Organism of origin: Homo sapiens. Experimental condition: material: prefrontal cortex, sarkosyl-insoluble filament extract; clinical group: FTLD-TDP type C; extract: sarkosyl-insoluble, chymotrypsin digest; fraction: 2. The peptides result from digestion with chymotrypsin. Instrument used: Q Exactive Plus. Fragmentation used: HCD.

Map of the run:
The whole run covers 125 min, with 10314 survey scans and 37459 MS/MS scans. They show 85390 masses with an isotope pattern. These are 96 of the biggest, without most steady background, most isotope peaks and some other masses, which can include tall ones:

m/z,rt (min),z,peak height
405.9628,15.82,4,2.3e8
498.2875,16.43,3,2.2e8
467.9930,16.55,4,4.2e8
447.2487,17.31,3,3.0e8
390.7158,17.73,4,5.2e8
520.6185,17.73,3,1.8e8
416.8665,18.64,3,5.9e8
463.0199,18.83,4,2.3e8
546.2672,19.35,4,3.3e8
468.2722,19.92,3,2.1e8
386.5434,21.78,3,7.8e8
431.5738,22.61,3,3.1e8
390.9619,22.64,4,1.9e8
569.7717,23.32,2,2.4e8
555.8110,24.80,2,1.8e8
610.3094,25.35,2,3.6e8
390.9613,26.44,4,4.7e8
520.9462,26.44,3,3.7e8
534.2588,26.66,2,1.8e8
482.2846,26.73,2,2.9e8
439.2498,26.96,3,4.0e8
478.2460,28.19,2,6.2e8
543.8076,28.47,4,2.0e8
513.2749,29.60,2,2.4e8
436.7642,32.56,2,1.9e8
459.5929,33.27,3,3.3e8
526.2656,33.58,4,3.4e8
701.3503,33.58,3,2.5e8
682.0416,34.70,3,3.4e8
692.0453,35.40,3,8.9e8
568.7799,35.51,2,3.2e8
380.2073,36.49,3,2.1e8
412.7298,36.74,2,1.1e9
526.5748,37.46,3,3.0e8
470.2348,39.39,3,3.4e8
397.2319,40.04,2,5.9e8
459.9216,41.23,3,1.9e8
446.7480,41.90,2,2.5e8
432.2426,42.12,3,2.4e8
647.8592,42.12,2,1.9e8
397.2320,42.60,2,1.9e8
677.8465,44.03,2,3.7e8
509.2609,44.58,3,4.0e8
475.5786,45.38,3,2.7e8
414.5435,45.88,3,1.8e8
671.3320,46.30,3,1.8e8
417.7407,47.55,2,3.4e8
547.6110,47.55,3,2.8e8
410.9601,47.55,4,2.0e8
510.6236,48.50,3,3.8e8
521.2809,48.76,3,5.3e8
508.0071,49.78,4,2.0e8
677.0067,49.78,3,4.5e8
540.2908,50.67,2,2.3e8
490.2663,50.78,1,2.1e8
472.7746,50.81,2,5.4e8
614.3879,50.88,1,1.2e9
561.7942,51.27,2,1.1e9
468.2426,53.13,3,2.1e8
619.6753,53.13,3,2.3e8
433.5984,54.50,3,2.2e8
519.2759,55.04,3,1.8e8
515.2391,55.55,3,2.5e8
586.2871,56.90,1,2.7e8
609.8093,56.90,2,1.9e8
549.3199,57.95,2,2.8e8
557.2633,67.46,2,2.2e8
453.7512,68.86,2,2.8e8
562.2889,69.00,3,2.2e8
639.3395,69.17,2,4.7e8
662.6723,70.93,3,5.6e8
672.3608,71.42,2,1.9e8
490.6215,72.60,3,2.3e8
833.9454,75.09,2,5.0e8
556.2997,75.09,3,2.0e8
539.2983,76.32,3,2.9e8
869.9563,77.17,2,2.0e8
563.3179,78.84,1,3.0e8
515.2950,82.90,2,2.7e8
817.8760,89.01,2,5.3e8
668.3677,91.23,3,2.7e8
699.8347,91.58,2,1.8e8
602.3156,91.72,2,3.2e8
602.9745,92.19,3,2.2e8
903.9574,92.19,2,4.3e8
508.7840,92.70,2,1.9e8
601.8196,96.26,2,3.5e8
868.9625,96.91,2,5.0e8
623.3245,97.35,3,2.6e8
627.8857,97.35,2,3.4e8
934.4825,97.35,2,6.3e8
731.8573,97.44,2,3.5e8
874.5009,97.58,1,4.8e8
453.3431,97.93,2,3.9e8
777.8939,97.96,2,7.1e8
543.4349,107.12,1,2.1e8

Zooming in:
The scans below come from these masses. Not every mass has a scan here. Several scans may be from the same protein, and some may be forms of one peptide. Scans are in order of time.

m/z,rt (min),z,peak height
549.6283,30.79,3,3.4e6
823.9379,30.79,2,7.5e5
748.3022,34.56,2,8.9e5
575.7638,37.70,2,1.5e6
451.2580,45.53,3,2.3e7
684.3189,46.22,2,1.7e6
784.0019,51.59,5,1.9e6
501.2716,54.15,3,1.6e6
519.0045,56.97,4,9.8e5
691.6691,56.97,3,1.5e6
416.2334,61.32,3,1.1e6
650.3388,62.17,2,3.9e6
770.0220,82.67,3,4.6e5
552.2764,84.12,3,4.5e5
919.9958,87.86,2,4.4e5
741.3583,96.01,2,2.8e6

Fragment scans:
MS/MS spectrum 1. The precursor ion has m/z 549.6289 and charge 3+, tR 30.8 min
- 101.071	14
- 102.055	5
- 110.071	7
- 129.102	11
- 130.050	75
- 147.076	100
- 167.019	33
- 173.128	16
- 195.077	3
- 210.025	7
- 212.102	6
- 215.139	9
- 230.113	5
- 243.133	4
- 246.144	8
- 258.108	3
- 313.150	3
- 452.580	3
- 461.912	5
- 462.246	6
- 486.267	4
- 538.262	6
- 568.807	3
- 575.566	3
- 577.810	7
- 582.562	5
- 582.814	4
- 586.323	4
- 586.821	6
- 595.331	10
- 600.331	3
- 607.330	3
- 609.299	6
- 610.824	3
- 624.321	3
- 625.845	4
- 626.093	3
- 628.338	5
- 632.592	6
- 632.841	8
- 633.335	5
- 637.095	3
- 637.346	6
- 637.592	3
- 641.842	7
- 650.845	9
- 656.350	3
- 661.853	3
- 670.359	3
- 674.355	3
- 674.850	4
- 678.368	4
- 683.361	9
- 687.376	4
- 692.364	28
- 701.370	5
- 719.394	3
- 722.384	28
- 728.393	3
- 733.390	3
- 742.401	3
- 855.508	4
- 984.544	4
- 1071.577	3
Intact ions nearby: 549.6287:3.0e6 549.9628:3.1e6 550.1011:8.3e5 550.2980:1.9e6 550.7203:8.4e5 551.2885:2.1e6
Suggested sequence: ELSRKLQESTQTVQ
ID confidence: very high, 99%
Annotated peaks: [(101.071, "Imm-Q"), (102.055, "a(1)"), (130.050, "y(1)-NH3"), (147.076, "y(1)"), (212.102, "internal-TQ-H2O"), (215.139, "a(2)"), (230.113, "internal-TQ"), (243.133, "b(2)"), (246.144, "y(2)"), (258.108, "internal-QE"), (486.267, "b(4)"), (577.810, "b(10)-H2O^2"), (586.821, "b(10)^2"), (641.842, "b(11)-H2O^2"), (650.845, "b(11)^2"), (692.364, "b(12)-H2O^2"), (701.370, "b(12)^2"), (855.508, "b(7)"), (984.544, "b(8)"), (1071.577, "b(9)")]

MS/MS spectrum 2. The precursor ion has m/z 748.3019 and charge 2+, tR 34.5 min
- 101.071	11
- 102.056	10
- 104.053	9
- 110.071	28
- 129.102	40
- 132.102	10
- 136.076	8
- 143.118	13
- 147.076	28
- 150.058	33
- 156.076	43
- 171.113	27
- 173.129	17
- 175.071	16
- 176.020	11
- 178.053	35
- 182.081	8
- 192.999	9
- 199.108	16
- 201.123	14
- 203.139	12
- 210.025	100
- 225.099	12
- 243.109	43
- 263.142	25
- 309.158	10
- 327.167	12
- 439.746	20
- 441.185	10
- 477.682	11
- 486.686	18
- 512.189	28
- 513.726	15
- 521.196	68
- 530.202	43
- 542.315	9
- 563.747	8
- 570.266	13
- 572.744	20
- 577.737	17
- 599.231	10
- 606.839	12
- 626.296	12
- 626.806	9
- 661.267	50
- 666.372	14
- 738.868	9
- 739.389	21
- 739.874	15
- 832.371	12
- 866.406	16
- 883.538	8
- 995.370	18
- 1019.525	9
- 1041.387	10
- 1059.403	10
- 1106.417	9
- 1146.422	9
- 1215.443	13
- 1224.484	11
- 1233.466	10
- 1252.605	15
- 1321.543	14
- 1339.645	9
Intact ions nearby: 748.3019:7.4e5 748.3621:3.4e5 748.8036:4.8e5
Suggested sequence: SSPTQC(+57.02)SHC(+57.02)TSLM
ID confidence: very high, 99%
Annotated peaks: [(101.071, "Imm-Q"), (104.053, "Imm-M"), (110.071, "Imm-H"), (147.076, "a(2)"), (150.058, "y(1)"), (175.071, "b(2)"), (263.142, "y(2)"), (309.158, "internal-PTQ-H2O"), (327.167, "internal-PTQ"), (661.267, "b(6)"), (995.370, "y(8)"), (1106.417, "y(9)-NH3"), (1146.422, "b(10)"), (1215.443, "b(11)-H2O"), (1224.484, "y(10)"), (1233.466, "b(11)"), (1321.543, "y(11)")]

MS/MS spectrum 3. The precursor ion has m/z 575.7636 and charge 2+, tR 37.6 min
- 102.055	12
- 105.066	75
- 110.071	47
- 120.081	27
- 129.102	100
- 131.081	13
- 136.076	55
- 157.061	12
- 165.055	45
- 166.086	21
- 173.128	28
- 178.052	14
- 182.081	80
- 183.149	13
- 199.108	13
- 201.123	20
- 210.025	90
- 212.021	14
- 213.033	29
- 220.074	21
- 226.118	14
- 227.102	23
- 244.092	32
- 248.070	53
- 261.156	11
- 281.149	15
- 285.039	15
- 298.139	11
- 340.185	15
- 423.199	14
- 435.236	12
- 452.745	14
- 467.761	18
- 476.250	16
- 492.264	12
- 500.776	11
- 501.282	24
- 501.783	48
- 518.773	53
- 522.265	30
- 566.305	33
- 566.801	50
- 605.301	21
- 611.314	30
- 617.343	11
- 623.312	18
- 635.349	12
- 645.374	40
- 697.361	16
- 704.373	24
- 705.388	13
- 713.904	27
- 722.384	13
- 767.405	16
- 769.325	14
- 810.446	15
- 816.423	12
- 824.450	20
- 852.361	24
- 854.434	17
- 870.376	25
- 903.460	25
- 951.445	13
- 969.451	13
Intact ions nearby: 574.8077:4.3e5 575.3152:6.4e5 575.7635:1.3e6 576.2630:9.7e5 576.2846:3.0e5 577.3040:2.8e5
Suggested sequence: SC(+57.02)SPTHVTVY
ID confidence: very high, 99%
Annotated peaks: [(110.071, "Imm-H"), (136.076, "Imm-Y"), (182.081, "y(1)"), (220.074, "a(2)"), (248.070, "b(2)"), (281.149, "y(2)"), (423.199, "internal-SPTH"), (435.236, "internal-PTHV"), (635.349, "internal-PTHVTV"), (769.325, "b(7)"), (816.423, "y(7)"), (852.361, "b(8)-H2O"), (870.376, "b(8)"), (903.460, "y(8)"), (969.451, "b(9)")]

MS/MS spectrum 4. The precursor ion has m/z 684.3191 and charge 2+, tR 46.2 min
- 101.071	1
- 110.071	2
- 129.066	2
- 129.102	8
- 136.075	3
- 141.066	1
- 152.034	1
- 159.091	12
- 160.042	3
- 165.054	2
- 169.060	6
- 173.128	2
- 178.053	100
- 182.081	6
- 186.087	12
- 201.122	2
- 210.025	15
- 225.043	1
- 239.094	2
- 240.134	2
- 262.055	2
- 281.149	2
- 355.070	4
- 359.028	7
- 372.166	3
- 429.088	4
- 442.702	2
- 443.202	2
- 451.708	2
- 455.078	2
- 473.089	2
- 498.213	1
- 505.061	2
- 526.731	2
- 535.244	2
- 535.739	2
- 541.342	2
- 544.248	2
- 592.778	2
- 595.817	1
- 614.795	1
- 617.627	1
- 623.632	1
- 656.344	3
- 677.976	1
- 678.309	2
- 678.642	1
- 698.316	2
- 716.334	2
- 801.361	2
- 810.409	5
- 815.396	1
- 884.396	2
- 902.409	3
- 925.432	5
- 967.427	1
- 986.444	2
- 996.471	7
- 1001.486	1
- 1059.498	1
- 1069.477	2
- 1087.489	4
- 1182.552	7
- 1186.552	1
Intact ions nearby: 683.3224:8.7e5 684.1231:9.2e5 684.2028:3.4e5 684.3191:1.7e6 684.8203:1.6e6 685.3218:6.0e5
Suggested sequence: GQWADSRANTVY
ID confidence: very high, 99%
Annotated peaks: [(101.071, "Imm-Q"), (136.075, "Imm-Y"), (159.091, "Imm-W"), (169.060, "b(2)-NH3"), (182.081, "y(1)"), (186.087, "b(2)"), (281.149, "y(2)"), (372.166, "b(3)"), (443.202, "b(4)"), (535.244, "b(10)-H2O^2"), (535.739, "b(10)-NH3^2"), (544.248, "b(10)^2"), (801.361, "b(7)"), (810.409, "y(7)"), (925.432, "y(8)"), (986.444, "b(9)"), (996.471, "y(9)"), (1059.498, "a(10)"), (1069.477, "b(10)-H2O"), (1087.489, "b(10)"), (1182.552, "y(10)"), (1186.552, "b(11)")]

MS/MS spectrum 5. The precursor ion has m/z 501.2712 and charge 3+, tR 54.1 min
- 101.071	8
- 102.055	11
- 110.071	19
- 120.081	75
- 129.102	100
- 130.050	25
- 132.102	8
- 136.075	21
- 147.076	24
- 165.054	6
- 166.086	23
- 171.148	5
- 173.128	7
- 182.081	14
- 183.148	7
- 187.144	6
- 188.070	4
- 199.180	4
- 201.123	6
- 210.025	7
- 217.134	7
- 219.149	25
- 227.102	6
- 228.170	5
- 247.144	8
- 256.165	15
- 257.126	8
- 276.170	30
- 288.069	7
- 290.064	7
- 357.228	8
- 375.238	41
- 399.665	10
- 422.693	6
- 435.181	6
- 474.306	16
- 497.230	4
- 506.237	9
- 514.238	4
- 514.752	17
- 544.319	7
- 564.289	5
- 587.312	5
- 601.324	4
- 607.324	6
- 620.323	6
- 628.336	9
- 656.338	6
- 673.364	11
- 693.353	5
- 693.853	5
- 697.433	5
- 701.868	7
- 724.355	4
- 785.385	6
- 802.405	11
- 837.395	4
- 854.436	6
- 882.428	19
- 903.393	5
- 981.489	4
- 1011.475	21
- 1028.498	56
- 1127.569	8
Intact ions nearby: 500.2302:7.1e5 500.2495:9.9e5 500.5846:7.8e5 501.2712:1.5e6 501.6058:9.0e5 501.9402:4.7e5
Suggested sequence: VFKVPEEERLQQ
ID confidence: very high, 99%
Annotated peaks: [(101.071, "Imm-Q"), (102.055, "Imm-E"), (120.081, "Imm-F"), (130.050, "y(1)-NH3"), (147.076, "y(1)"), (219.149, "a(2)"), (227.102, "internal-PE"), (228.170, "internal-KV"), (247.144, "b(2)"), (257.126, "y(2)-H2O"), (276.170, "internal-FK"), (357.228, "b(3)-H2O"), (375.238, "b(3)"), (474.306, "b(4)"), (506.237, "y(8)-NH3^2"), (514.752, "y(8)^2"), (544.319, "y(4)"), (564.289, "y(9)^2"), (628.336, "y(10)^2"), (656.338, "y(5)-NH3"), (673.364, "y(5)"), (693.353, "y(11)-NH3^2"), (693.853, "y(11)-NH3^2+i"), (701.868, "y(11)^2"), (785.385, "y(6)-NH3"), (802.405, "y(6)"), (1011.475, "y(8)-NH3"), (1028.498, "y(8)"), (1127.569, "y(9)")]

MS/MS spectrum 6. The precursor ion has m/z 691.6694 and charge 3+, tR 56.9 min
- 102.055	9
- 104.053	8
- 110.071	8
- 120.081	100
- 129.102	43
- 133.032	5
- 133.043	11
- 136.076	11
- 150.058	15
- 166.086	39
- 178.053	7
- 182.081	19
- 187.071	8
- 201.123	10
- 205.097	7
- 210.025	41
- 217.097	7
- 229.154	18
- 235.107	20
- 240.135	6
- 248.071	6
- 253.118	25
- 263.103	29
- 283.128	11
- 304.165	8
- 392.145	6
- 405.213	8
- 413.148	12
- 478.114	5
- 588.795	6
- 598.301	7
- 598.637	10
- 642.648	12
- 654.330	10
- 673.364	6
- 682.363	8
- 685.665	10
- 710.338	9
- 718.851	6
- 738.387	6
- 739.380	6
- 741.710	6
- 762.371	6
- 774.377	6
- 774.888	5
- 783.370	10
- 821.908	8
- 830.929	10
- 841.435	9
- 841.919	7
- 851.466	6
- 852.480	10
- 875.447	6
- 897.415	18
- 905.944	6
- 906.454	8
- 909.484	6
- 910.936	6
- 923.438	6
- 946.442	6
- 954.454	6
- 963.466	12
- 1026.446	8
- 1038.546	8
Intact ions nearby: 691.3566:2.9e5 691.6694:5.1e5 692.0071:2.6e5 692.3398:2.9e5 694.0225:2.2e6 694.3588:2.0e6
Suggested sequence: FDENKKLTAENEKLC(+57.02)SF
ID confidence: very high, 99%
Annotated peaks: [(102.055, "Imm-E"), (120.081, "Imm-F"), (133.043, "Imm-C(cam)"), (166.086, "y(1)"), (235.107, "a(2)"), (248.071, "internal-C(+57.02)S"), (253.118, "y(2)"), (263.103, "b(2)"), (392.145, "b(3)"), (413.148, "y(3)"), (588.795, "b(10)^2"), (642.648, "y(16)^3"), (654.330, "y(5)"), (685.665, "precursor-H2O^3"), (710.338, "b(12)^2"), (762.371, "b(6)"), (774.377, "b(13)^2"), (783.370, "y(6)"), (830.929, "b(14)^2"), (841.435, "y(14)^2"), (875.447, "b(7)"), (897.415, "y(7)"), (905.944, "y(15)^2"), (910.936, "b(15)^2"), (954.454, "b(16)^2"), (963.466, "y(16)^2"), (1026.446, "y(8)")]

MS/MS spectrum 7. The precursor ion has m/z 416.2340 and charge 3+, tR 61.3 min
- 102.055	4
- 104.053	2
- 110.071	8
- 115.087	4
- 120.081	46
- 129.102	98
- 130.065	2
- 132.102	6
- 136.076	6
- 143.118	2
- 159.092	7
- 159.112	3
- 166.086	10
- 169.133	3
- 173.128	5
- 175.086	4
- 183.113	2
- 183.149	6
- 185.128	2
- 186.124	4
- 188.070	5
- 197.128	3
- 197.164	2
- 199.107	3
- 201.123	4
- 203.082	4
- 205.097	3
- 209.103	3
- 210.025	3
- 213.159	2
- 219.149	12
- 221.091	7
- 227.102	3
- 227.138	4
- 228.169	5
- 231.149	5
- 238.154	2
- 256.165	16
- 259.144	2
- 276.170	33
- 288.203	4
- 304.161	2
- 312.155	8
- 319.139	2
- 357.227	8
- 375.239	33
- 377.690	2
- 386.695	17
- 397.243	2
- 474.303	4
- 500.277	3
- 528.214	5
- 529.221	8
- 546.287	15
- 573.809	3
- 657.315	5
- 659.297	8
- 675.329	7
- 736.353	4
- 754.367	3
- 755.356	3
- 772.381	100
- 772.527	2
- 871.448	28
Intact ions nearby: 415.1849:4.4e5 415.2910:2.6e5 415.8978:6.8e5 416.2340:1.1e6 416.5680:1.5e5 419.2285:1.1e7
Suggested sequence: VFKVPEEERL at M+1
ID confidence: very high, 99%
Annotated peaks: [(102.055, "Imm-E"), (120.081, "Imm-F"), (132.102, "y(1)"), (169.133, "internal-VP-CO"), (197.128, "internal-VP"), (199.107, "internal-PE-CO"), (219.149, "a(2)"), (227.102, "internal-PE"), (228.169, "internal-KV"), (276.170, "internal-FK"), (288.203, "y(2)"), (357.227, "b(3)-H2O"), (375.239, "b(3)"), (377.690, "y(6)-H2O^2"), (386.695, "y(6)^2"), (474.303, "b(4)"), (500.277, "y(8)^2"), (546.287, "y(4)"), (573.809, "y(9)^2"), (657.315, "y(5)-H2O"), (675.329, "y(5)"), (754.367, "y(6)-H2O"), (755.356, "y(6)-NH3"), (772.381, "y(6)"), (871.448, "y(7)")]

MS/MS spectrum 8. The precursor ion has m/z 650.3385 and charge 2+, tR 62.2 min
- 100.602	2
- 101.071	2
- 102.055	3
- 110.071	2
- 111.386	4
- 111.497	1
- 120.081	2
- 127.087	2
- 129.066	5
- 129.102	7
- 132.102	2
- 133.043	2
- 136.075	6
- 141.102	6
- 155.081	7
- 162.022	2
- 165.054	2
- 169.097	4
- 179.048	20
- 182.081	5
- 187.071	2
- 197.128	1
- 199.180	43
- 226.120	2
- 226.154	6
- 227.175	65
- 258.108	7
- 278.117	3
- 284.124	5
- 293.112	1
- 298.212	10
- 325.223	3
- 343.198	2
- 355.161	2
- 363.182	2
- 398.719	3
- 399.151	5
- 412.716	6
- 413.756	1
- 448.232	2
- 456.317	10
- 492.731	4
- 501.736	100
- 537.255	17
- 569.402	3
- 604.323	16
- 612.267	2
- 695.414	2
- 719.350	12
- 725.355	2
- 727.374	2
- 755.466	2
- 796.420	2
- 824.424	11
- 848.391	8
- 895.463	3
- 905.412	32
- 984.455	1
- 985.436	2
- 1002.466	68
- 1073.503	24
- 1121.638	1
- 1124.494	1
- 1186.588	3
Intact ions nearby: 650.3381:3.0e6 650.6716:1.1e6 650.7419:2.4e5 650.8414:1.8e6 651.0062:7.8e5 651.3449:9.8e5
Suggested sequence: no confident match

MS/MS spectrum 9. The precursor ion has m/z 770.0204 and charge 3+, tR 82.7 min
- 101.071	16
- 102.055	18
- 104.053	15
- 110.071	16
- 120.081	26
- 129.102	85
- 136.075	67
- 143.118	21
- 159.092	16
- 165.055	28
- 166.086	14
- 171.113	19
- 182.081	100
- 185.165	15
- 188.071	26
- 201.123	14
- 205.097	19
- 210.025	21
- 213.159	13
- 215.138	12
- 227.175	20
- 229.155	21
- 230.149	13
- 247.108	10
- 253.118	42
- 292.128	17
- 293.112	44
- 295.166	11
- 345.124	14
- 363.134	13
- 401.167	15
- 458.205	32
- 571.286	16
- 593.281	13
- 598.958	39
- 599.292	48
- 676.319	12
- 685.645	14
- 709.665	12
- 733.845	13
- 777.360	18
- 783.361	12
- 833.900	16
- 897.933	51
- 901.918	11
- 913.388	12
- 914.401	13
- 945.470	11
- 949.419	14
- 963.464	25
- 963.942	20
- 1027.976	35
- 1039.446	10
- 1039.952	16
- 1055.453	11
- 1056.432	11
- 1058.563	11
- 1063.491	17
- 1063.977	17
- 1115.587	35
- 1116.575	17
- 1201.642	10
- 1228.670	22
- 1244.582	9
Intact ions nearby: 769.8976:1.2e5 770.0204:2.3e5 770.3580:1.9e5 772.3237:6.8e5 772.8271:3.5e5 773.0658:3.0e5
Suggested sequence: TKDEDVQRDLEHSLQMEAY at M+1
ID confidence: high, 90%
Annotated peaks: [(101.071, "Imm-Q"), (102.055, "Imm-E"), (104.053, "Imm-M"), (110.071, "Imm-H"), (136.075, "Imm-Y"), (182.081, "y(1)"), (230.149, "b(2)"), (253.118, "y(2)"), (733.845, "b(12)^2"), (777.360, "b(13)^2"), (833.900, "b(14)^2"), (897.933, "b(15)^2"), (1027.976, "b(17)^2"), (1063.491, "b(18)^2")]

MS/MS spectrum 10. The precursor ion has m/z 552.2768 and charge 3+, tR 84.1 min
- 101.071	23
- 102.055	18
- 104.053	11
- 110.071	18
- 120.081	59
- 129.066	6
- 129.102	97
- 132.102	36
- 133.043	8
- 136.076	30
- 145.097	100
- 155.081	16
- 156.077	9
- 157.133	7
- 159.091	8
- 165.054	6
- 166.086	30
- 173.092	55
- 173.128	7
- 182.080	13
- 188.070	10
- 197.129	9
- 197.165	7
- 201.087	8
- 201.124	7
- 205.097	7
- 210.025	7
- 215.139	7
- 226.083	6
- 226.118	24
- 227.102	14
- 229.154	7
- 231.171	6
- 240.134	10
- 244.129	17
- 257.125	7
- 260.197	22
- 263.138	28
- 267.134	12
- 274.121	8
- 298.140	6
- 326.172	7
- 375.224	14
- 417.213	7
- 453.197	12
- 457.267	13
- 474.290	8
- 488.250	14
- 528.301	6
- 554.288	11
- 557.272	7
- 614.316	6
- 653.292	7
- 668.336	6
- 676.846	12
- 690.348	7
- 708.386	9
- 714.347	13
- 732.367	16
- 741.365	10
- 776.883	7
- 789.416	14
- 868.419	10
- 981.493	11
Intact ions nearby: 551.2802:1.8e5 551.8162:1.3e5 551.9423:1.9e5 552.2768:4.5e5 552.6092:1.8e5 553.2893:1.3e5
Suggested sequence: TAENEKLC(+57.02)SFVDKL at M+1
ID confidence: very high, 99%
Annotated peaks: [(102.055, "Imm-E"), (120.081, "Imm-F"), (132.102, "y(1)"), (133.043, "Imm-C(cam)"), (145.097, "a(2)"), (155.081, "b(2)-H2O"), (173.092, "b(2)"), (260.197, "y(2)"), (375.224, "y(3)"), (457.267, "y(4)-NH3"), (474.290, "y(4)"), (668.336, "y(11)-NH3^2"), (676.846, "y(11)^2"), (708.386, "y(6)"), (732.367, "y(12)-H2O^2"), (741.365, "y(12)^2"), (776.883, "y(13)^2"), (868.419, "y(7)"), (981.493, "y(8)")]

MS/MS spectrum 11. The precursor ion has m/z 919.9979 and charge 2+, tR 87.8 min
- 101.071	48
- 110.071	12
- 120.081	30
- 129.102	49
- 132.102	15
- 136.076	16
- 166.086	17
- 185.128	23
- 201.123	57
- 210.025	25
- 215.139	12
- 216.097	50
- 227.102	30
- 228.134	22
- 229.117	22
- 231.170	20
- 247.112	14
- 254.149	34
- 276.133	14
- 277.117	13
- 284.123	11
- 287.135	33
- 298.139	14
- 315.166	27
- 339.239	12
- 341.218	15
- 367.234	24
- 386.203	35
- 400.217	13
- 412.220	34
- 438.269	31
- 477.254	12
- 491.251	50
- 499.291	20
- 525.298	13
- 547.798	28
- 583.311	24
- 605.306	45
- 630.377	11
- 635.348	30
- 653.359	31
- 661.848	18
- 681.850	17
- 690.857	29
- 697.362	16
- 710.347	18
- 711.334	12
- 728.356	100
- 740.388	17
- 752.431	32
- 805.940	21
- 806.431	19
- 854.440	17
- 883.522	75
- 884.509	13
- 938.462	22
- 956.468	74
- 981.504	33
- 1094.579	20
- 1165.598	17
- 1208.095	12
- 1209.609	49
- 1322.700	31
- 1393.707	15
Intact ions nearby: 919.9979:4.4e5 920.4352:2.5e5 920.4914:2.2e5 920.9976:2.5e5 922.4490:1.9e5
Suggested sequence: DLPEGKSTQPGVIASQVL
ID confidence: high, 90%
Annotated peaks: [(101.071, "Imm-Q"), (132.102, "y(1)"), (201.123, "a(2)"), (229.117, "b(2)"), (231.170, "y(2)"), (254.149, "internal-PGV"), (284.123, "internal-PEG"), (287.135, "internal-ASQ"), (315.166, "internal-EGK"), (341.218, "y(3)-H2O"), (367.234, "internal-PGVI"), (386.203, "internal-ASQV"), (400.217, "internal-IASQ"), (412.220, "internal-PEGK"), (438.269, "internal-PGVIA"), (499.291, "y(5)-H2O"), (525.298, "internal-PGVIAS"), (605.306, "b(12)^2"), (630.377, "y(6)"), (661.848, "b(13)^2"), (697.362, "b(14)^2"), (805.940, "y(16)^2"), (854.440, "b(17)^2"), (883.522, "y(9)"), (938.462, "b(9)-H2O"), (956.468, "b(9)"), (1209.609, "b(12)"), (1322.700, "b(13)"), (1393.707, "b(14)")]

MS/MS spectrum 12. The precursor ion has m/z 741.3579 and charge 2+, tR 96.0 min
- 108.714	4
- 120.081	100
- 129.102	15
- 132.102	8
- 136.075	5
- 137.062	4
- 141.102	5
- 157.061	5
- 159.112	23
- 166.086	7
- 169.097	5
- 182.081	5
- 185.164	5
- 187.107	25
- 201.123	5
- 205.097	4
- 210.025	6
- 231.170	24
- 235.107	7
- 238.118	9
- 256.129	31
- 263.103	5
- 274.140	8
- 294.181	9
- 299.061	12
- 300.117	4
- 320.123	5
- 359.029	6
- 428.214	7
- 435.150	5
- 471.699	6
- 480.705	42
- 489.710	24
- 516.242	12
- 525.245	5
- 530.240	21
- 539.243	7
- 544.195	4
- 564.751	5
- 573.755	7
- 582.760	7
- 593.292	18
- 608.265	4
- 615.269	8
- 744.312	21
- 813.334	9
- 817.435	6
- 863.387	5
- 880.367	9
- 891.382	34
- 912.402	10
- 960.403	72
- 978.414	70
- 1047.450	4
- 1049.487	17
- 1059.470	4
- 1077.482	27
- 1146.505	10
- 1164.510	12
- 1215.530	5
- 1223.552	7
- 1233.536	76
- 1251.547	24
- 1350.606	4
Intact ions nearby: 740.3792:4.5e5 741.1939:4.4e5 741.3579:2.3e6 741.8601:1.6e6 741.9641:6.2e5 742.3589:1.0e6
Suggested sequence: DLRDDEFSVSSVL
ID confidence: very high, 99%
Annotated peaks: [(120.081, "Imm-F"), (132.102, "y(1)"), (159.112, "internal-SV-CO"), (169.097, "internal-SV-H2O"), (187.107, "internal-SV"), (201.123, "a(2)"), (231.170, "y(2)"), (235.107, "internal-FS"), (256.129, "internal-SVS-H2O"), (274.140, "internal-SVS"), (480.705, "b(8)-H2O^2"), (489.710, "b(8)^2"), (530.240, "b(9)-H2O^2"), (539.243, "b(9)^2"), (573.755, "b(10)-H2O^2"), (582.760, "b(10)^2"), (615.269, "b(5)"), (744.312, "b(6)"), (863.387, "a(7)"), (891.382, "b(7)"), (960.403, "b(8)-H2O"), (978.414, "b(8)"), (1049.487, "a(9)"), (1059.470, "b(9)-H2O"), (1077.482, "b(9)"), (1146.505, "b(10)-H2O"), (1164.510, "b(10)"), (1223.552, "a(11)"), (1233.536, "b(11)-H2O"), (1251.547, "b(11)"), (1350.606, "b(12)")]

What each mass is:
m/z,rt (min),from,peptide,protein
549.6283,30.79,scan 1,ELSRKLQESTQTVQ,CDC42BPB (or a close relative)
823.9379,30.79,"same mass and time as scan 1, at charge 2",ELSRKLQESTQTVQ,CDC42BPB (or a close relative)
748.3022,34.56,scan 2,SSPTQC(+57.02)SHC(+57.02)TSLM,CDC42BPB
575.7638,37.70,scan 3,SC(+57.02)SPTHVTVY,CDC42BPB
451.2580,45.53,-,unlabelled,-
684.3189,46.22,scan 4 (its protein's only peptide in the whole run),GQWADSRANTVY,HOMER1 (or a close relative) (rests on one peptide)
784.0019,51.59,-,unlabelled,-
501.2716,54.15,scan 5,VFKVPEEERLQQ,CDC42BPB
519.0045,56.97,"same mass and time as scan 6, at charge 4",FDENKKLTAENEKLC(+57.02)SF,CDC42BPB
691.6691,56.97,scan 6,FDENKKLTAENEKLC(+57.02)SF,CDC42BPB
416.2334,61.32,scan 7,VFKVPEEERL at M+1,CDC42BPB
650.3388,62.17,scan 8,unlabelled,-
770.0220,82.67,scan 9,TKDEDVQRDLEHSLQMEAY at M+1,CDC42BPB
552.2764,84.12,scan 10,TAENEKLC(+57.02)SFVDKL at M+1,CDC42BPB
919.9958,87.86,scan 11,DLPEGKSTQPGVIASQVL,CDC42BPB
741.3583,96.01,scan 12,DLRDDEFSVSSVL,CDC42BPB

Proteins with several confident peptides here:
- Scans 1, 2, 3, 5, 6, 7, 9, 10, 11 and 12: 10 peptides of Serine/threonine-protein kinase MRCK beta (CDC42BPB, Q9Y5S2). These scans cover residues 425-443, 456-469, 770-790, 1034-1046, 1130-1160, 1470-1479 and 1557-1568 of its 1711 residues. 1 of the peptides could also come from a close relative.